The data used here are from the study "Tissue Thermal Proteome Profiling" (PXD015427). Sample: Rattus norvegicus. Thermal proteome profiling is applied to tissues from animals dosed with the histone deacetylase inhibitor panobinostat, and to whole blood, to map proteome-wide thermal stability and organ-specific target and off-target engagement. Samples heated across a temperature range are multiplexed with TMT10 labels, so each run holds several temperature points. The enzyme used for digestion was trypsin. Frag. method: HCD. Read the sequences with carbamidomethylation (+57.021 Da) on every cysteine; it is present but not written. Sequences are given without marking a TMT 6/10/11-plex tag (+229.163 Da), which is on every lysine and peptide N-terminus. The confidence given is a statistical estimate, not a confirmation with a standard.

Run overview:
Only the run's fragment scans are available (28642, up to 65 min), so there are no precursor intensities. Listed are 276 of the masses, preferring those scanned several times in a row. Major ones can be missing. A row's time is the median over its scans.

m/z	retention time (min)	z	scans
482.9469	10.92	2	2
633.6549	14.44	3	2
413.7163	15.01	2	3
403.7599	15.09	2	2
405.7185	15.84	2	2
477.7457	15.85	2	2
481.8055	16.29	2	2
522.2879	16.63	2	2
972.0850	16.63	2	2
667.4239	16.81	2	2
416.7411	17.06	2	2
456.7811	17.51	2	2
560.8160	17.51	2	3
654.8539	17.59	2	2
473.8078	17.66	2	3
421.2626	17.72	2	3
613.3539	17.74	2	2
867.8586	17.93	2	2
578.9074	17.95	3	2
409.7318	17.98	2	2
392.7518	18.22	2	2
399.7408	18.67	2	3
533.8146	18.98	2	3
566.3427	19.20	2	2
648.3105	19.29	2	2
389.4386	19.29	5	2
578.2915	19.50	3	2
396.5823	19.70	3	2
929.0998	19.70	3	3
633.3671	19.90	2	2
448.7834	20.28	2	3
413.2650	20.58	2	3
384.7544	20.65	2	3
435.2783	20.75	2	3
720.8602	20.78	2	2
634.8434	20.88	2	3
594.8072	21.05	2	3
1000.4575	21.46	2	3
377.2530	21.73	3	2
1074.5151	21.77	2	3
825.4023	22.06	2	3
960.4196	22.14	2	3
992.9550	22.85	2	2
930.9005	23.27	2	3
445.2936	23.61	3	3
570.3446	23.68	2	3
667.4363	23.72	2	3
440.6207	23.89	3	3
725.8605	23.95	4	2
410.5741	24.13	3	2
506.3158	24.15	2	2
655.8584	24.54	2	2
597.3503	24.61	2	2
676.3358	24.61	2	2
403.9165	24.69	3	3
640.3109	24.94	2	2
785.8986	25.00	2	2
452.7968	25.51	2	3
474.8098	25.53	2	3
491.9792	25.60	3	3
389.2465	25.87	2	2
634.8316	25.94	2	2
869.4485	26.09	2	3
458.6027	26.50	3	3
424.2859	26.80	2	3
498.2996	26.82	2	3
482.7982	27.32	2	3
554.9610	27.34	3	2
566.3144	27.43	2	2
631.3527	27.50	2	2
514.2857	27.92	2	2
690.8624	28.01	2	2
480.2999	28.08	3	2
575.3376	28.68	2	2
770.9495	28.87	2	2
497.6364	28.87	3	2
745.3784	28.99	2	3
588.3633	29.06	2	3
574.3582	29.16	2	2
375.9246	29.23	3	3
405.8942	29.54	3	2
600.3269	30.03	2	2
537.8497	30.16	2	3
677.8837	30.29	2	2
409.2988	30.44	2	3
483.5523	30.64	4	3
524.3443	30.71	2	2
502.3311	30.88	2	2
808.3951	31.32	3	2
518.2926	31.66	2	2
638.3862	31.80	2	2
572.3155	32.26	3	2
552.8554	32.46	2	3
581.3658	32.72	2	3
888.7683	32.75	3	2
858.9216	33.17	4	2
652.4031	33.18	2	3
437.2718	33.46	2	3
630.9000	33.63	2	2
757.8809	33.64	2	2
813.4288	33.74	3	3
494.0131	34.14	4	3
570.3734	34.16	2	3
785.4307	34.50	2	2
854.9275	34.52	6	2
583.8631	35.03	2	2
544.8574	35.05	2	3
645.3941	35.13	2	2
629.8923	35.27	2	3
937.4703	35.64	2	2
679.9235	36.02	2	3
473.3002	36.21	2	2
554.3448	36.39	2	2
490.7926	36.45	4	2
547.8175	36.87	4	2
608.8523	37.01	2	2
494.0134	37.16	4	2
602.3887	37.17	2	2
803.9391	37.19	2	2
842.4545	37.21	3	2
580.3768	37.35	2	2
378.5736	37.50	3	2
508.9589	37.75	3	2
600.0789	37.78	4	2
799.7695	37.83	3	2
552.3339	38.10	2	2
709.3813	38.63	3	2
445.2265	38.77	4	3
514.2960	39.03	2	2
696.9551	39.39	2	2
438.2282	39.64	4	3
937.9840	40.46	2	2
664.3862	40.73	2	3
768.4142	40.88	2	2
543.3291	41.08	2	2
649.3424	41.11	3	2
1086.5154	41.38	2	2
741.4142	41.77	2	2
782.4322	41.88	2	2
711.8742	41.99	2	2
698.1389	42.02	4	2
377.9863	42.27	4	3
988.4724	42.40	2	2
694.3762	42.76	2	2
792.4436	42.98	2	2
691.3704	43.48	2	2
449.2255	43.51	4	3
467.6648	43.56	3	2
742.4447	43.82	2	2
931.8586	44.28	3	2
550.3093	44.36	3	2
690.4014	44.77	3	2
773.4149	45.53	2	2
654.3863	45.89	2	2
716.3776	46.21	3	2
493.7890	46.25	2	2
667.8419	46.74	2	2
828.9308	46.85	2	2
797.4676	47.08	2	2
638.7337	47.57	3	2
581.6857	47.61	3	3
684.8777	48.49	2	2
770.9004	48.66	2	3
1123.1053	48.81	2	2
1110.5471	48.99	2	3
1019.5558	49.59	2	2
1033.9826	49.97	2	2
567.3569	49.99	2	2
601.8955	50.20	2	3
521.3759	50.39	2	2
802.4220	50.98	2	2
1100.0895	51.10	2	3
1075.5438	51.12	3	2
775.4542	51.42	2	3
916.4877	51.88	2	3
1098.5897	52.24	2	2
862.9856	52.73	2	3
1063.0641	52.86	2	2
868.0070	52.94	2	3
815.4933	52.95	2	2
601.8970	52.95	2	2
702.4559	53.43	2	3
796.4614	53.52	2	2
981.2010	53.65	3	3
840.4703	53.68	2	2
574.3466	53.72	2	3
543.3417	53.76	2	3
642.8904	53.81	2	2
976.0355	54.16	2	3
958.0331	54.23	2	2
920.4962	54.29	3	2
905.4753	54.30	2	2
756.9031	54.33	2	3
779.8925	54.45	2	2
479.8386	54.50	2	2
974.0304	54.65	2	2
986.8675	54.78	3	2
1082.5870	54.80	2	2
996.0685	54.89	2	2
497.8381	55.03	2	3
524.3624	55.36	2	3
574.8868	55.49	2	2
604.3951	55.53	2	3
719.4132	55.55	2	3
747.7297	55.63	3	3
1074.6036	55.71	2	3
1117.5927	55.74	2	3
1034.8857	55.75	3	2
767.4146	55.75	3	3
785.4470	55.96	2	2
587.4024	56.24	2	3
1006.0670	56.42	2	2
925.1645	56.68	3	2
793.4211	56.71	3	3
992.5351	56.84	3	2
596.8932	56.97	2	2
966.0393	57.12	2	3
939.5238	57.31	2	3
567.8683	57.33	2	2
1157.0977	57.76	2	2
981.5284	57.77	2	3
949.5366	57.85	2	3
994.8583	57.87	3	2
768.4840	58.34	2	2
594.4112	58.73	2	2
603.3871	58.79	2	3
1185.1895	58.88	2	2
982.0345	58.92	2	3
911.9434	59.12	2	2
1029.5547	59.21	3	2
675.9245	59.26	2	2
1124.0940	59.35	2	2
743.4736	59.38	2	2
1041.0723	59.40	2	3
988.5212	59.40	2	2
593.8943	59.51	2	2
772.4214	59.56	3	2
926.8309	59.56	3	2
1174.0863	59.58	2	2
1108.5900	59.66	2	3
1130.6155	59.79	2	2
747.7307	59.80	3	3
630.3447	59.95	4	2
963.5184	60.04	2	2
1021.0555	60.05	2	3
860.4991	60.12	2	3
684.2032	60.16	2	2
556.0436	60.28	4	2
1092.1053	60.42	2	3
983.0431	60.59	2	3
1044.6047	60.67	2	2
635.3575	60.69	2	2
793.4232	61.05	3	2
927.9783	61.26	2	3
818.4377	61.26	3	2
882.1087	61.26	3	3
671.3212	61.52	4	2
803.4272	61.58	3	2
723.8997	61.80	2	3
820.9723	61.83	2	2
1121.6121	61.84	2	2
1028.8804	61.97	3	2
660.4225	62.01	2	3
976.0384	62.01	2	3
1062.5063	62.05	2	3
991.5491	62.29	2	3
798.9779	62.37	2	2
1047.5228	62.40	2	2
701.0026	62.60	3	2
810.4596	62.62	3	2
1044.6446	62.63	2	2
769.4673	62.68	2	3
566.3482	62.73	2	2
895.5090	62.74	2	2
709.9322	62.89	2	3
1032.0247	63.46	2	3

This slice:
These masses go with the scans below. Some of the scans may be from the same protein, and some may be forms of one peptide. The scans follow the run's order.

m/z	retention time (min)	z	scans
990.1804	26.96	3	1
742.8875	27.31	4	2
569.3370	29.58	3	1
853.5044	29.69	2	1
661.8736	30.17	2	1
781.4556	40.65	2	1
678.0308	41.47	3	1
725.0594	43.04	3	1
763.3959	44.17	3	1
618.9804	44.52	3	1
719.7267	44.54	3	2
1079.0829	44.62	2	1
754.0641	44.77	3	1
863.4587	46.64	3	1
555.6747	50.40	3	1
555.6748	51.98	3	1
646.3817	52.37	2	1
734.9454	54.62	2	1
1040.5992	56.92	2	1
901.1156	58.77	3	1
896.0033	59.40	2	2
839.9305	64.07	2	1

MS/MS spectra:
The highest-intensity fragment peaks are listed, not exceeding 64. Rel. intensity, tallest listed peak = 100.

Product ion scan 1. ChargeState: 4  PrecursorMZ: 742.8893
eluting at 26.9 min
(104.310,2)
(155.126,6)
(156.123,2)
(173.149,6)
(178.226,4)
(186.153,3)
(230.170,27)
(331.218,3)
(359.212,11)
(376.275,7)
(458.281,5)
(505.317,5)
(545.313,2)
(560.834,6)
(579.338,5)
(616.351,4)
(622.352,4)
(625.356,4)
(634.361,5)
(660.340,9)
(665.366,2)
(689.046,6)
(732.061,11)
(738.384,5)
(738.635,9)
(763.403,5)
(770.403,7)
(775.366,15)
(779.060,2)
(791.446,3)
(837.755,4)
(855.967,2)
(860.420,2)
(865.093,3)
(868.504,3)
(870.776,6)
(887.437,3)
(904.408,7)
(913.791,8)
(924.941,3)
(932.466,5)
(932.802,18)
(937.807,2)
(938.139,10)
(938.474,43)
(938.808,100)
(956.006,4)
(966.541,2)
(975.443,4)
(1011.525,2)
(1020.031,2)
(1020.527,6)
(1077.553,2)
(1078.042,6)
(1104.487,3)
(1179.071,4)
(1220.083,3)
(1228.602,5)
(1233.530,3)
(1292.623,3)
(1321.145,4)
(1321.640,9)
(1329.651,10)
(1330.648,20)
Shortlist:
1. EVSDDEAEEKEEKEEEK - high
Matched peaks: whole tag 230.170, b5 775.366, b1 359.212, y12 3+ 732.061, b4 660.340, parent-NH3 4+ 738.635, b6 904.408, y13 3+ 770.403, y1 376.275, y16 3+ 870.776, y11 3+ 689.046, y5 2+ 560.834, b2 458.281, parent-H2O 4+ 738.384, y3 634.361, y8 3+ 579.338, y2 505.317, y4 763.403, y15 3+ 837.755, y6 2+ 625.356, y9 3+ 622.352, y3-H2O 616.351, b7 975.443, b12 2+ 924.941, b8 1104.487, a1 331.218, y8 2+ 868.504, b9 1233.530, b16 3+ 865.093, b11 2+ 860.420, y10 3+ 665.366, b14 3+ 779.060, b3 545.313

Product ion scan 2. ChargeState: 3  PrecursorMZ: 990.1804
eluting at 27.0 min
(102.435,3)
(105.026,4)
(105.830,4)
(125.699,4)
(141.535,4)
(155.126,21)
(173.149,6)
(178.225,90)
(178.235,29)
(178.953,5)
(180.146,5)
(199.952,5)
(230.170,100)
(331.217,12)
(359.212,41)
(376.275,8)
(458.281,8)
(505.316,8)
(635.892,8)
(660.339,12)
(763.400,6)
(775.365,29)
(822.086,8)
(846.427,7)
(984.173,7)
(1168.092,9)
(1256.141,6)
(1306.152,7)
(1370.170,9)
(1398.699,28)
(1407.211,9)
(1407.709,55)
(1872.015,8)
Same neutral mass as scan 1, at another charge and at about the same time. The peaks in common include that scan's b1, b2, b4, b5, y1, y2 and y4.
Shortlist:
1. EVSDDEAEEKEEKEEEK - high
Matched peaks: whole tag 230.170, b1 359.212, b5 775.365, a1 331.217, b4 660.339, b14 2+ 1168.092, y2 505.316, y1 376.275, b2 458.281, parent-H2O 3+ 984.173, y15 2+ 1256.141, y4 763.400

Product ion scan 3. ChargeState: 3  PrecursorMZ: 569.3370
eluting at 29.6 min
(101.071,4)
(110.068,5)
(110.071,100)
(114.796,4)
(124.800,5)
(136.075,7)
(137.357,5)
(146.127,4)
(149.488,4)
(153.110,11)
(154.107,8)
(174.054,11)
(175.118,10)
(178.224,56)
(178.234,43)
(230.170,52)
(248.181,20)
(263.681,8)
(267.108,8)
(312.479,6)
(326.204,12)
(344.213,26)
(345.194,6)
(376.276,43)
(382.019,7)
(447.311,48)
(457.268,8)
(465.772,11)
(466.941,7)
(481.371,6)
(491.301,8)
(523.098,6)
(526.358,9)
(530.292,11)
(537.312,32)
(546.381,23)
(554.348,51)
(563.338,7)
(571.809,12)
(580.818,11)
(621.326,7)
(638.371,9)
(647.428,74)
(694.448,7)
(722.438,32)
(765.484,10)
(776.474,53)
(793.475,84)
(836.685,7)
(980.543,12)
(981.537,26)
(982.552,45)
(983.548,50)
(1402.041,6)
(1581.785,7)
Shortlist:
1. NPLPAAHETVAK - high
Matched peaks: Imm-H 110.071, b6 793.475, y4 647.428, y5 776.474, whole tag 230.170, b3 554.348, y2 447.311, y1 376.276, b5 722.438, b1 344.213, y3 546.381, b9-H2O 2+ 571.809, b7 2+ 465.772, b8 2+ 530.292, b9 2+ 580.818, a6 765.484, a3 526.358, int HE 267.108, y6 2+ 457.268, parent-H2O 3+ 563.338, a5 694.448

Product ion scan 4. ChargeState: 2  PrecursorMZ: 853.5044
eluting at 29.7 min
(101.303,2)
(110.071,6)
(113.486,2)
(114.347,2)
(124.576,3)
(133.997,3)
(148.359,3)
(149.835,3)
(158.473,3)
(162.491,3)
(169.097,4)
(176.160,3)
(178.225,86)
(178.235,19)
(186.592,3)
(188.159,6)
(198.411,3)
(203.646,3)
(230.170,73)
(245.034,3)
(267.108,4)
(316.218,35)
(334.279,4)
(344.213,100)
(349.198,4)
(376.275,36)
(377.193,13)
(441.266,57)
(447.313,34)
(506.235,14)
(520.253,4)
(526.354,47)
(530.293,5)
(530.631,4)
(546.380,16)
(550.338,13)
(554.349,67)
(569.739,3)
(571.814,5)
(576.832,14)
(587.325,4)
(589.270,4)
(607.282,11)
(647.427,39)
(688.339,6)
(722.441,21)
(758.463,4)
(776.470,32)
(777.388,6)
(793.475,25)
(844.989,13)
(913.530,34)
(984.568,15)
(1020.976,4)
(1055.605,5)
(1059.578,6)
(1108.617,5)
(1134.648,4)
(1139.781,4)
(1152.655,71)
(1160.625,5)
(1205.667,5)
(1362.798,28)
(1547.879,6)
The same neutral mass as scan 3, at another charge and at about the same time. Recurring here: scan 3's b5, b6, b8 2+, y1, y2, y3, y4 and y5.
Shortlist:
1. NPLPAAHETVAK - high
Matched peaks: b1 344.213, whole tag 230.170, y9 1152.655, b3 554.349, b2 441.266, a3 526.354, y4 647.427, y1 376.275, a1 316.218, y6 913.530, y2 447.313, y5 776.470, y11 1362.798, b6 793.475, b5 722.441, y3 546.380, y7 984.568, y9 2+ 576.832, int PAAHE 506.235, int PAAH 377.193, parent-NH3 2+ 844.989, int PAAHET 607.282, Imm-H 110.071, b8 1059.578, b9-H2O 2+ 571.814, b9 1160.625, y8 1055.605, b8 2+ 530.293, y9-H2O 1134.648, y5-H2O 758.463, int PLPAAH 587.325, int PA 169.097, int HE 267.108

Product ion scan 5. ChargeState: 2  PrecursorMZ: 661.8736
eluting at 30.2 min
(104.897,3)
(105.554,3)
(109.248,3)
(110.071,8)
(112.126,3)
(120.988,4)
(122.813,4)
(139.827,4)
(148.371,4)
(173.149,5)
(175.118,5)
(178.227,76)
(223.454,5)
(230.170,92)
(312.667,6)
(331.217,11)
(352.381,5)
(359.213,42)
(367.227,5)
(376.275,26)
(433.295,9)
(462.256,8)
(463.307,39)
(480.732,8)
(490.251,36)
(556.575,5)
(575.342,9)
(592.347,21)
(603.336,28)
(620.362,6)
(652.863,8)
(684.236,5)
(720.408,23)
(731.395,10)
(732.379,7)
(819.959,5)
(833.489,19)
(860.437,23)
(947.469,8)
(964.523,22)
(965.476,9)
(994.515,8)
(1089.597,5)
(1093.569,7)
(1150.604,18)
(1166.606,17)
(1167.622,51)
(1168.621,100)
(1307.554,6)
Shortlist:
1. EMLQQ(+0.98)SK - high
Matched peaks: whole tag 230.170, b1 359.213, y2 463.307, b2 490.251, b3 603.336, y1 376.275, b5 860.437, y4 720.408, y6 964.523, y3 592.347, y5 833.489, a1 331.217, b4 731.395, a3 575.342, a2 462.256, b6 947.469, parent-H2O 2+ 652.863

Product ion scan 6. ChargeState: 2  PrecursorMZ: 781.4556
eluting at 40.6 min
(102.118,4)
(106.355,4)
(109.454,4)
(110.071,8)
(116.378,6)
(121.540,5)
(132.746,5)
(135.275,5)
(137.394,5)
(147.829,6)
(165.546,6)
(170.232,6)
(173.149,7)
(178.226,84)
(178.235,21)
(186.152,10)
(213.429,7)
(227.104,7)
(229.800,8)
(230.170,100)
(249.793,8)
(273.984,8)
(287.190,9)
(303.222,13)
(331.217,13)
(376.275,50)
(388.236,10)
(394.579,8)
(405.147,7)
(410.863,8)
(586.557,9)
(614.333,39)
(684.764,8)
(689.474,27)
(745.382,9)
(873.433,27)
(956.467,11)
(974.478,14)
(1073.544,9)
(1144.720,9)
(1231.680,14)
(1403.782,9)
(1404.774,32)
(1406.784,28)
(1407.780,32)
Shortlist:
1. TGPEMQTVLK - high
Matched peaks: whole tag 230.170, y1 376.275, b4 614.333, b6 873.433, y4 689.474, y9 1231.680, b7 974.478, b1 331.217, a1 303.222, b7-H2O 956.467, b2 388.236, b5 745.382, b8 1073.544

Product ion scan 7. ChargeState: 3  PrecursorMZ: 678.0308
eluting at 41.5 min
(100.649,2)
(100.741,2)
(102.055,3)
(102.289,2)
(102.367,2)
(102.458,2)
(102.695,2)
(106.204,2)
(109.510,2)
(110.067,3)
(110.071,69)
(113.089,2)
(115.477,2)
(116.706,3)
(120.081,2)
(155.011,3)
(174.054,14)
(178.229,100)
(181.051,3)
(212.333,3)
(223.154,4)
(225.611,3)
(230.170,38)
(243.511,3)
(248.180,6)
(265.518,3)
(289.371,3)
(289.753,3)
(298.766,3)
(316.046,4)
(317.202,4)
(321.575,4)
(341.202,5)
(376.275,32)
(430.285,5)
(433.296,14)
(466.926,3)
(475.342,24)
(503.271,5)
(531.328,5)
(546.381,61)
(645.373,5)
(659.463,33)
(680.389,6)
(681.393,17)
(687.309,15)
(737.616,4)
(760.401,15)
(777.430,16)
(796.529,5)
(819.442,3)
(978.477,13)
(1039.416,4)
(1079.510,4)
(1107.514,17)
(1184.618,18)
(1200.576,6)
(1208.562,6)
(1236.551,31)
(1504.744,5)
Shortlist:
1. SLTNDW(+31.99)EEHLAVK - fairly high
Matched peaks: Imm-H 110.071, y3 546.381, whole tag 230.170, y4 659.463, y1 376.275, b8 1236.551, y2 475.342, b7 1107.514, b5 760.401, b9 2+ 687.309, b6 978.477, a8 1208.562, b4 645.373, b2 430.285, b3 531.328, y5 796.529, a7 1079.510, b1 317.202, Imm-E 102.055

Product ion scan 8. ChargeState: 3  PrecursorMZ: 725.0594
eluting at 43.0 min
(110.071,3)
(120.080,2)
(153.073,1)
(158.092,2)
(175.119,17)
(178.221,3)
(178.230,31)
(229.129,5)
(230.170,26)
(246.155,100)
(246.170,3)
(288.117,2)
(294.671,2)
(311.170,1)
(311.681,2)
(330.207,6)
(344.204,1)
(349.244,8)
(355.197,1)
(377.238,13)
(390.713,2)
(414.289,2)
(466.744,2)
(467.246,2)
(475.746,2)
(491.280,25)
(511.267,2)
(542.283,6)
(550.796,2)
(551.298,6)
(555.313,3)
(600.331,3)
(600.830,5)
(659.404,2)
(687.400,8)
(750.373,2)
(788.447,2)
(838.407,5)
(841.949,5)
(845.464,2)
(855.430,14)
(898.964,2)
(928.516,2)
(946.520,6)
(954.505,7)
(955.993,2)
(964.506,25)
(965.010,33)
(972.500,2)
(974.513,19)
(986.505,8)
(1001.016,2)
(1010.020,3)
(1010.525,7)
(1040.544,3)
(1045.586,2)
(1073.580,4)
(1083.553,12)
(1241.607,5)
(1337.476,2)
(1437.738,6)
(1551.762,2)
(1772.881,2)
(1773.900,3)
Shortlist:
1. FNPVTGEVPPRYP(+15.99)LDAR - medium
Matched peaks: y2 246.155, b15 2+ 13C 965.010, whole tag 230.170, b15 2+ 964.506, b2 491.280, b7 974.513, y1 175.119, b1 377.238, y9-NH3 1083.553, b4 687.400, a1 349.244, y8-NH3 986.505, a7 946.520, y9-NH3 2+ 542.283, y2-NH3 229.129, y15 2+ 841.949, b8 1073.580, y10 2+ 600.331, b5 788.447, y16 2+ 898.964, a4 659.404, a8 1045.586, y1-NH3 158.092, b15-NH3 2+ 955.993, y9 2+ 550.796, y6 750.373, b6 845.464, Imm-F 120.080, int TGE 288.117, int PVTG 355.197, int NPV 311.170

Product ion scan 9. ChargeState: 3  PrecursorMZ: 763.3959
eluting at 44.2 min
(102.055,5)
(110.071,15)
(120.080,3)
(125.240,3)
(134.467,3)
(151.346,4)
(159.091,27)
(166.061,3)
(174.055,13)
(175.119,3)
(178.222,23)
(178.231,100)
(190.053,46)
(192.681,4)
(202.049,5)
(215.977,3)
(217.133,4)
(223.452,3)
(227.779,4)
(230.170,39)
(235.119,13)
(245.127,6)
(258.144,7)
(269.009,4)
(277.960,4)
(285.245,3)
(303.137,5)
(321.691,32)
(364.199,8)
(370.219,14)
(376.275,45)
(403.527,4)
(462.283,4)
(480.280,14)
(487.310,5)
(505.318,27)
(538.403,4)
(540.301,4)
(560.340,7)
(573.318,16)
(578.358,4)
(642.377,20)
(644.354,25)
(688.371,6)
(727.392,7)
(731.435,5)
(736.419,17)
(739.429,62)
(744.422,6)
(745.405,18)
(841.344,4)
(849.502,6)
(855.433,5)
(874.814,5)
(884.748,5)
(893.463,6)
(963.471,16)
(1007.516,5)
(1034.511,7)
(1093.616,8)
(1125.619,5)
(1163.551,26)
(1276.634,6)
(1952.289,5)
Shortlist:
1. SGAQATW(+31.99)AELSWPHEK - fairly high
Matched peaks: y4 739.429, y1 376.275, whole tag 230.170, y3 2+ 321.691, y2 505.318, Imm-W 159.091, b9 1163.551, b5 644.354, y3 642.377, b6 745.405, b7 963.471, b4 573.318, Imm-H 110.071, y4 2+ 370.219, int PH 235.119, b8 1034.511, b6-H2O 727.392, b10 1276.634, Imm-E 102.055, y7 1125.619, y2-H2O 487.310

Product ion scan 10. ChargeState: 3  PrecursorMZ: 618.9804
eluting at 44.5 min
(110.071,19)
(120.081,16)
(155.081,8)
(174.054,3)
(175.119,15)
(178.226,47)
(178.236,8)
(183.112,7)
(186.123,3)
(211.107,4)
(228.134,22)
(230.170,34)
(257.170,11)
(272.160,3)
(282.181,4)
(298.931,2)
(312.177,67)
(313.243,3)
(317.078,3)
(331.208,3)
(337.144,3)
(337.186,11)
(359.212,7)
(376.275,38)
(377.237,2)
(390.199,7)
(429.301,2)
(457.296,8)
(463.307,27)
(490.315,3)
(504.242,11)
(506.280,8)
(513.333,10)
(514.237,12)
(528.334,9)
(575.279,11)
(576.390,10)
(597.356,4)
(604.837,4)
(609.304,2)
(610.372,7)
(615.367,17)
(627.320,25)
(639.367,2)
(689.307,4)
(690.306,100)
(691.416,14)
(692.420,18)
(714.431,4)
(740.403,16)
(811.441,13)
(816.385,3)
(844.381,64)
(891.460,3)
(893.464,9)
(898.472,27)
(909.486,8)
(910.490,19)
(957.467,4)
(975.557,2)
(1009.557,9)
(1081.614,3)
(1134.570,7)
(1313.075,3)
Shortlist:
1. CNADPGLSALLSDHR - high
Matched peaks: b4 690.306, y2 312.177, b6 844.381, whole tag 230.170, y8 898.472, y5 627.320, Imm-H 110.071, y6 740.403, y1 175.119, y7 811.441, y4 514.237, b3 575.279, b2 504.242, int PG 155.081, y9 2+ 506.280, b1 390.199, b7 957.467, a6 816.385, int LSA 272.160, y5-H2O 609.304
Probable co-eluting peptide: GAVASVTFDDFHK [z=3] - y1 376.275, b3 457.296, y2 513.333, b4 528.334, b5 615.367, b6 714.431

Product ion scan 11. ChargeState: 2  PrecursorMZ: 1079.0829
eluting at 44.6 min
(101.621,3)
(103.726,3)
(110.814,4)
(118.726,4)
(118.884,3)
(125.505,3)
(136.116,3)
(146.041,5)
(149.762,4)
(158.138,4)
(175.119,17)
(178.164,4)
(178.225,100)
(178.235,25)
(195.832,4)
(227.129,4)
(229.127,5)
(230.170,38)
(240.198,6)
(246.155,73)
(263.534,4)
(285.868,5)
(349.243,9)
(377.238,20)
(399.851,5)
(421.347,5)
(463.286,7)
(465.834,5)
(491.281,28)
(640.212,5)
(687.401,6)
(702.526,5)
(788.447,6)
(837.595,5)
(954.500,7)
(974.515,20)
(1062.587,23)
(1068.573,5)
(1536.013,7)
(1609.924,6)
Shortlist:
1. FNPVTGEVPPRYPLDAR - fairly high
Matched peaks: y2 246.155, whole tag 230.170, b2 491.281, b7 974.515, b1 377.238, y1 175.119, a1 349.243, a2 463.286, b4 687.401, b5 788.447, y2-NH3 229.127

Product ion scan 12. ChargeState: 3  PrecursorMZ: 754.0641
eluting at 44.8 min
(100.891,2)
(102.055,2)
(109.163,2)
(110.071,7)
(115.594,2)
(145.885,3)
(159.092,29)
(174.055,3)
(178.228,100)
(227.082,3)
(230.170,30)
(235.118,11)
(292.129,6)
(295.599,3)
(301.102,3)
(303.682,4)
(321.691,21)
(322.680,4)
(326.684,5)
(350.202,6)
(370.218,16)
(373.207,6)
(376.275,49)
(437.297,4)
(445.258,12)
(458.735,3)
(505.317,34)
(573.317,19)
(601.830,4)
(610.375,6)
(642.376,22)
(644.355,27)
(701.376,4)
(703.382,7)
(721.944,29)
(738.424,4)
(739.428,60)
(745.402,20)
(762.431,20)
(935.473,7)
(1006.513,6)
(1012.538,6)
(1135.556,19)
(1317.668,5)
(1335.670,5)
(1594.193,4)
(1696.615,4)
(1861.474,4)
Relative to scan 9, this peptide measures about 28.00 Da lighter. Recurring here: that scan's b5, b6, y1, y2, y3, y3 2+, y4 and y4 2+. Shifted by that mass: that scan's b7 to 935.473, b8 to 1006.513, b9 to 1135.556.
Shortlist:
1. SGAQATW(+3.99)AELSWPHEK - fairly high
Matched peaks: y4 739.428, y1 376.275, y2 505.317, whole tag 230.170, Imm-W 159.092, b5 644.355, y3 642.376, y3 2+ 321.691, b6 745.402, b9 1135.556, b4 573.317, y4 2+ 370.218, b3 445.258, int PH 235.118, b7 935.473, Imm-H 110.071, y6 1012.538, int TW(+3.99) 292.129, b8 1006.513, b11-H2O 1317.668, b11 1335.670, Imm-E 102.055

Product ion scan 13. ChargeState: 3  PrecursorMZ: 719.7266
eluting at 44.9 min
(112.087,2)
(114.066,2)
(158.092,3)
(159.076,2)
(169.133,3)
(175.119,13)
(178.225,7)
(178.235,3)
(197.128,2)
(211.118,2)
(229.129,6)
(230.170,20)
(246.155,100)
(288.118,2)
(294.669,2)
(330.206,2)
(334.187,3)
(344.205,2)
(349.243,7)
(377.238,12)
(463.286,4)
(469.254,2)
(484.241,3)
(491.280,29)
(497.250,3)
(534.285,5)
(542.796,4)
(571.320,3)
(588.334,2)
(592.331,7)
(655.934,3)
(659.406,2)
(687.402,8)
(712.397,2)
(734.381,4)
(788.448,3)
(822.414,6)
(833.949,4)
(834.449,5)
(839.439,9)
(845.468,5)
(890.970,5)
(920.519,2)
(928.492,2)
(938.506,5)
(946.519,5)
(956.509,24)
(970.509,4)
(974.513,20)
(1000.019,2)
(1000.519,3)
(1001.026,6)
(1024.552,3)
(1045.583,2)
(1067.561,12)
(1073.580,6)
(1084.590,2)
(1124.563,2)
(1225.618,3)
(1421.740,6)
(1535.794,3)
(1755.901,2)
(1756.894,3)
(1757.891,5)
Same neutral mass as scan 11, in a different charge state and at about the same time. Recurring here: scan 11's b1, b2, b4, b5, b7, y1 and y2.
Shortlist:
1. FNPVTGEVPPRYPLDAR - high
Matched peaks: y2 246.155, b2 491.280, b15 2+ 956.509, whole tag 230.170, b7 974.513, y1 175.119, b1 377.238, y9-NH3 1067.561, b4 687.402, a1 349.243, y10 2+ 592.331, b8 1073.580, y2-NH3 229.129, a7 946.519, b6 845.468, y15 2+ 13C 834.449, y9-NH3 2+ 534.285, y16 2+ 890.970, y8-NH3 970.509, a2 463.286, y15 2+ 833.949, y9 2+ 542.796, y6 734.381, y1-NH3 158.092, b5 788.448, y5 571.320, int PVTGE 484.241, int PV-CO 169.133, a4 659.406, int TGE 288.118, b11 2+ 712.397, b3 588.334, int TG 159.076, a8 1045.583, y9 1084.590, Imm-R-NH3 112.087, int PV 197.128

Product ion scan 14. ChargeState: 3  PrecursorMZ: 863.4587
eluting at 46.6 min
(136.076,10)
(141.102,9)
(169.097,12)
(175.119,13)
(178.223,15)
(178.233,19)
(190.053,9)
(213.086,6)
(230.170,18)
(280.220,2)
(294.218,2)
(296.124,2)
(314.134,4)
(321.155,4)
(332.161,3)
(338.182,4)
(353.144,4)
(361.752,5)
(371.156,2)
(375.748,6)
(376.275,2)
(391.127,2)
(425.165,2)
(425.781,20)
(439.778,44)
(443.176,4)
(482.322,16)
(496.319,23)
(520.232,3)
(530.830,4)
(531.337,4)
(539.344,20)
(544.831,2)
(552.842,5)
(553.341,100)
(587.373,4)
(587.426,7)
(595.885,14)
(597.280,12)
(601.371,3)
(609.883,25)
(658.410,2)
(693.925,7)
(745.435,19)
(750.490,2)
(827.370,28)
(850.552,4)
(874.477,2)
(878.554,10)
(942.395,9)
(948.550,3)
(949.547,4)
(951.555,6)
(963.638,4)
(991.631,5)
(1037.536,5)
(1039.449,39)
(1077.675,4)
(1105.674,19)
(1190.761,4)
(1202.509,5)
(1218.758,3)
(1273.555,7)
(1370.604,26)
Shortlist:
1. KYQLNLPAYPDTECVYR - high
Matched peaks: b5 2+ 553.341, b3 2+ 439.778, y8 1039.449, y6 827.370, y11 1370.604, b6 2+ 609.883, b4 2+ 496.319, b5 1105.674, whole tag 230.170, y1 175.119, int PA 169.097, y4 597.280, Imm-Y 136.076, b3 878.554, y7 942.395, int PA-CO 141.102, b1 587.426, y10 1273.555, b8 2+ 693.925, b2 2+ 375.748, int PD 213.086, y9 1202.509, b4 991.631, y2 338.182, a3 850.552, a5 1077.675, a6 1190.761, int PDTE 443.176, int PDT 314.134, y2-NH3 321.155, a4 963.638, b6 1218.758, int PAY 332.161, b6-NH3 2+ 601.371, y8 2+ 520.232, b2 750.490, int TEC 391.127, int PDT-H2O 296.124, b5-NH3 2+ 544.831, b7 2+ 658.410, b1 2+ 294.218

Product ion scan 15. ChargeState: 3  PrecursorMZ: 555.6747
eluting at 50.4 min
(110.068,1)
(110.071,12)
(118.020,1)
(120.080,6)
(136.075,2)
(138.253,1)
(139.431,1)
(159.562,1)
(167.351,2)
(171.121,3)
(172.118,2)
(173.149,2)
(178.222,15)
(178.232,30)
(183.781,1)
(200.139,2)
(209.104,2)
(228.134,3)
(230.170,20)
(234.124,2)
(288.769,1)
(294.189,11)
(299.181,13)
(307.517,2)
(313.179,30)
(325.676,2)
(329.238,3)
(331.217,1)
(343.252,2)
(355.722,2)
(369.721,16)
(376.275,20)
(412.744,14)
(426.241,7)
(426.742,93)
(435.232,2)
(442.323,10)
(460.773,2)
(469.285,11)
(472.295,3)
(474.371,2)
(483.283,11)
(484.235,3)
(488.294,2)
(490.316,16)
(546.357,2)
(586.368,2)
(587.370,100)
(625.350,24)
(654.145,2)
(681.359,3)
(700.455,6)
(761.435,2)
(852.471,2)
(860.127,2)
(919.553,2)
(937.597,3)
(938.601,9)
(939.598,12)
Shortlist:
1. ELH(+15.99)INLIPNK - medium
Matched peaks: y3 587.370, b5 2+ 426.742, b3 2+ 313.179, b3 625.350, y1 376.275, whole tag 230.170, b4 2+ 369.721, y2 490.316, Imm-H 110.071, b6 2+ 483.283, y3 2+ 294.189, y4 700.455, b2 472.295, int IN 228.134, int IN-CO 200.139, b5 852.471, a1 331.217

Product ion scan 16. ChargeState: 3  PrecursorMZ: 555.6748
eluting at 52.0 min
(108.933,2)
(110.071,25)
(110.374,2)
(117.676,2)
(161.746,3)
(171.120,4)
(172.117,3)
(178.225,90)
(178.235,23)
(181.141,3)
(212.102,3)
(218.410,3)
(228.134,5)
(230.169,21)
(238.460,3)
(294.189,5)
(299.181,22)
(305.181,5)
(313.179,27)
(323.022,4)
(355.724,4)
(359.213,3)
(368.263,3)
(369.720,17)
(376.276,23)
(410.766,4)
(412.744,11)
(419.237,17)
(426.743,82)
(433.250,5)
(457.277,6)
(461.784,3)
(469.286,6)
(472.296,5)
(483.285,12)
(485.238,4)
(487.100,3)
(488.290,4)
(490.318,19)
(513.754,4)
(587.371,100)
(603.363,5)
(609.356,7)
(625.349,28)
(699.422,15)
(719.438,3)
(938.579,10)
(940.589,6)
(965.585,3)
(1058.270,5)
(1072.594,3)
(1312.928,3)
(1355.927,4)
Shortlist:
1. ELH(+15.99)INLIPNK - medium
Matched peaks: y3 587.371, b5 2+ 426.743, b3 625.349, b3 2+ 313.179, Imm-H 110.071, y1 376.276, whole tag 230.169, y2 490.318, b4 2+ 369.720, b6 2+ 483.285, int IN 228.134, b2 472.296, y3 2+ 294.189, b1 359.213, int PN 212.102

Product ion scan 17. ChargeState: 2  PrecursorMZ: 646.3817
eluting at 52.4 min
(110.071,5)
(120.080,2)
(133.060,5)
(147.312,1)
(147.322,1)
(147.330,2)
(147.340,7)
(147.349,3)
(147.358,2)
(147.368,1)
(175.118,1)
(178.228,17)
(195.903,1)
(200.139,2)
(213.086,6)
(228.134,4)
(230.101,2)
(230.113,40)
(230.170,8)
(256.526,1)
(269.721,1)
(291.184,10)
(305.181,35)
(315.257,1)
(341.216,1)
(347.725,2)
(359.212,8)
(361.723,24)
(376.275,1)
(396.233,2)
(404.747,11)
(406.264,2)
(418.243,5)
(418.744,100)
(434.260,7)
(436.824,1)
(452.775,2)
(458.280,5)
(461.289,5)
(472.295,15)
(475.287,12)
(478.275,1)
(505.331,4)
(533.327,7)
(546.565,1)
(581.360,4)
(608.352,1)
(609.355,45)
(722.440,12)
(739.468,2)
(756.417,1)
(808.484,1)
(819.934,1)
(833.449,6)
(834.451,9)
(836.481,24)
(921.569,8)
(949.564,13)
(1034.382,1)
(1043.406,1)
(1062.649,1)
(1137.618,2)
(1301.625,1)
Shortlist:
1. ELHINLIPN - high
Matched peaks: b5 2+ 418.744, b3 609.355, y2 230.113, b5 836.481, b4 2+ 361.723, b2 472.295, b6 949.564, b6 2+ 475.287, b4 722.440, a6 921.569, whole tag 230.170, b1 359.212, y2-NH3 213.086, Imm-H 110.071, y1 133.060, int IN 228.134, a3 581.360, int IN-CO 200.139, int INL 341.216, int LHIN 478.275, b7 1062.649, a5 808.484

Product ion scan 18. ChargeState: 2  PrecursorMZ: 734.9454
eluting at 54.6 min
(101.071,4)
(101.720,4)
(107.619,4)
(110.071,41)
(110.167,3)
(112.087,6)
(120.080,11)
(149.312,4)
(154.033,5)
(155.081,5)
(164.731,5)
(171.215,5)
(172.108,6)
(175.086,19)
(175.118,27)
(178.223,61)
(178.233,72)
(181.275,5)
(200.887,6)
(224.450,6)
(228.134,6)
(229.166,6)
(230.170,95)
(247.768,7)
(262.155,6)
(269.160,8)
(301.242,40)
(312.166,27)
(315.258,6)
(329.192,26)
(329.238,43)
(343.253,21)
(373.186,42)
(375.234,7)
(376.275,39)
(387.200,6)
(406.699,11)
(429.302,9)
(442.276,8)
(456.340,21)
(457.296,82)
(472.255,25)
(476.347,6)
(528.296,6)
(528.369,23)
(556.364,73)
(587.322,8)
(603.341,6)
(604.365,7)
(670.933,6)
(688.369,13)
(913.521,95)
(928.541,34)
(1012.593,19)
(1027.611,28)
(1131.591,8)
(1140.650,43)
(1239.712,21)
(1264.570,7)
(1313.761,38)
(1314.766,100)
Shortlist:
1. VQVPFQVLPGR - high
Matched peaks: whole tag 230.170, y8 913.521, b2 457.296, b3 556.364, b1 329.238, y10 1140.650, int PFQ 373.186, a1 301.242, b6 928.541, b7 1027.611, y1 175.118, y3-NH3 312.166, y3 329.192, int QVPF 472.255, a3 528.369, y9 1012.593, Imm-F 120.080, a2 429.302, y4 442.276, int QV 228.134, Imm-R-NH3 112.087, int PG 155.081, Imm-Q 101.071

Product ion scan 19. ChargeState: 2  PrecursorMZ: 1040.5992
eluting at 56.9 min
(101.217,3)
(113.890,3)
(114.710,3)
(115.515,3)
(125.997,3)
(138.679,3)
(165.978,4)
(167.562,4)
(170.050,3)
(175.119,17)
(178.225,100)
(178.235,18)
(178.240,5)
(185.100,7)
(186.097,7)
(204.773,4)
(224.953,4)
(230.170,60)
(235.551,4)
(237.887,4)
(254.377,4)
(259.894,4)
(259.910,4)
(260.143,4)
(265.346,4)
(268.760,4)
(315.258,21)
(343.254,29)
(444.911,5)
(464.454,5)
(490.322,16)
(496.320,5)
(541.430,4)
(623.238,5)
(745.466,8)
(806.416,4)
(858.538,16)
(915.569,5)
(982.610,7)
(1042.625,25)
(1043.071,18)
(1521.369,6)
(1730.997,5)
Shortlist: unassigned

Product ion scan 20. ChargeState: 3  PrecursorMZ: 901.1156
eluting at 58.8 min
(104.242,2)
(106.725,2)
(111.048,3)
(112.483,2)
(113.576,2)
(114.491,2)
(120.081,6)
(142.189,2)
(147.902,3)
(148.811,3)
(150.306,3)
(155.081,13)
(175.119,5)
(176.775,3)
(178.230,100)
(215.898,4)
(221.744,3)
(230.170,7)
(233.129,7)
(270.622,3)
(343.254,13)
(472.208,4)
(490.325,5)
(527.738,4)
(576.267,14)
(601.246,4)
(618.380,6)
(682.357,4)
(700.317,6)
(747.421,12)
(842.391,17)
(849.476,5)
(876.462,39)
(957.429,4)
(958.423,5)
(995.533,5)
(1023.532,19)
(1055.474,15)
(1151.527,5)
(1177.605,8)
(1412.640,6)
Shortlist:
1. LFQEEFPGIPYPPDAAVECHR - high
Matched peaks: b5 876.462, b6 1023.532, y7 842.391, y10 2+ 576.267, int PG 155.081, b1 343.254, b4 747.421, b8 1177.605, whole tag 230.170, b3 618.380, y5 700.317, Imm-F 120.081, y1 175.119, y10 1151.527, b2 490.325, a6 995.533, y4 601.246, y9 2+ 527.738, y3 472.208, y8 957.429

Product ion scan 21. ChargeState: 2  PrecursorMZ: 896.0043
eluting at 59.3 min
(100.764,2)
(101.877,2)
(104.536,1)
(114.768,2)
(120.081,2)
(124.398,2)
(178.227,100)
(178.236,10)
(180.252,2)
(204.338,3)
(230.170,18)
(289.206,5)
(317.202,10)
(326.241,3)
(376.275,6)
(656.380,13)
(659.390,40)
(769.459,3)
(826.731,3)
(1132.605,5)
Shortlist:
1. SPLELFTDPGEK - fairly high
Matched peaks: y4 659.390, whole tag 230.170, b4 656.380, b1 317.202, y1 376.275, a1 289.206, b8 1132.605, b5 769.459, Imm-F 120.081

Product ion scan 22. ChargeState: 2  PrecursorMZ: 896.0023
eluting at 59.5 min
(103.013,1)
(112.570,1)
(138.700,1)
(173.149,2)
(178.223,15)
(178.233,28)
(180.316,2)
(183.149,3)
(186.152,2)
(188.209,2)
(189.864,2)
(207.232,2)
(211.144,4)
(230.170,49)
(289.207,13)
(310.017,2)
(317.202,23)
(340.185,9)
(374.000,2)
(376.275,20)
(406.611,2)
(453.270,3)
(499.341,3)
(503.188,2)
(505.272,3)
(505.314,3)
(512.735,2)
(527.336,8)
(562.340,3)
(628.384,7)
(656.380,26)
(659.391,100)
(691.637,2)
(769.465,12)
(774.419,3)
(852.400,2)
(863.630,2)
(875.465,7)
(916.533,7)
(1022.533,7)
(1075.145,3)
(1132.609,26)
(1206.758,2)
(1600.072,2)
The same precursor as scan 21 and at about the same time. Shared peaks include that scan's b1, b4, b5, b8, y1 and y4.
Shortlist:
1. SPLELFTDPGEK - high
Matched peaks: y4 659.391, whole tag 230.170, b4 656.380, b8 1132.609, b1 317.202, y1 376.275, a1 289.207, b5 769.465, int PLE 340.185, b3 527.336, y6 875.465, y7 1022.533, b6 916.533, a4 628.384, int PL 211.144, int PL-CO 183.149, y5 774.419, int PLEL 453.270, y2 505.314, a3 499.341, y3 562.340

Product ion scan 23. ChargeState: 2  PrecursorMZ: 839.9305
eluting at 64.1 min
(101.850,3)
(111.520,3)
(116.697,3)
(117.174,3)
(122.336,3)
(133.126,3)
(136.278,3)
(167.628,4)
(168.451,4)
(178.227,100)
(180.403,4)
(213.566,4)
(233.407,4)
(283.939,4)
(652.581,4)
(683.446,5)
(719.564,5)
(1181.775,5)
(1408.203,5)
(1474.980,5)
Shortlist: unknown

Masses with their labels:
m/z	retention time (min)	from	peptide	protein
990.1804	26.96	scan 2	EVSDDEAEEKEEKEEEK	Hsp90aa1
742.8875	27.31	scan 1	EVSDDEAEEKEEKEEEK	Hsp90aa1
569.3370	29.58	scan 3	NPLPAAHETVAK	Hpx
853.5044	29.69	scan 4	NPLPAAHETVAK	Hpx
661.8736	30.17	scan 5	EMLQQ(+0.98)SK	Hsp90aa1 (or a close relative)
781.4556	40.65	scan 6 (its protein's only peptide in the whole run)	TGPEMQTVLK	Minpp1 (rests on one peptide)
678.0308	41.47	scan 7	SLTNDW(+31.99)EEHLAVK	Hsp90aa1
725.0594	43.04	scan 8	FNPVTGEVPPRYP(+15.99)LDAR (uncertain)	Hpx, if the peptide is right
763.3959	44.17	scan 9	SGAQATW(+31.99)AELSWPHEK	Hpx
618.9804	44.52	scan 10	CNADPGLSALLSDHR	Hpx
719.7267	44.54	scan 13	FNPVTGEVPPRYPLDAR	Hpx
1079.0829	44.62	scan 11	FNPVTGEVPPRYPLDAR	Hpx
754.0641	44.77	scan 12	SGAQATW(+3.99)AELSWPHEK	Hpx
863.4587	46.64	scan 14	KYQLNLPAYPDTECVYR	Naxe
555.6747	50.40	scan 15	ELH(+15.99)INLIPNK (uncertain)	Hsp90aa1, if the peptide is right
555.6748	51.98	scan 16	ELH(+15.99)INLIPNK (uncertain)	Hsp90aa1, if the peptide is right
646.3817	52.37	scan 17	ELHINLIPN	Hsp90aa1
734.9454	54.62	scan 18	VQVPFQVLPGR	Dnah1
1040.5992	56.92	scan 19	unlabelled	-
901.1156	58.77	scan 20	LFQEEFPGIPYPPDAAVECHR	Hpx
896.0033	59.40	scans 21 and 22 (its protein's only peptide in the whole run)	SPLELFTDPGEK	Fam9b (rests on one peptide)
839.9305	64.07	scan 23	unlabelled	-

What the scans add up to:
- Scans 1, 2, 5, 7 and 17: 4 peptides of Heat shock protein HSP 90-alpha (Hsp90aa1, P82995). These scans cover residues 75-83, 229-245, 316-328 and 402-408 of its 733 residues. 1 of the peptides could also come from a close relative. Scans 15 and 16 may belong here too.
- Scans 3, 4, 9, 10, 11, 12, 13 and 20: 5 peptides of Hemopexin (Hpx, P20059). These scans cover residues 24-35, 130-150, 208-224, 255-269 and 385-400 of its 460 residues. Scan 8 may belong here too.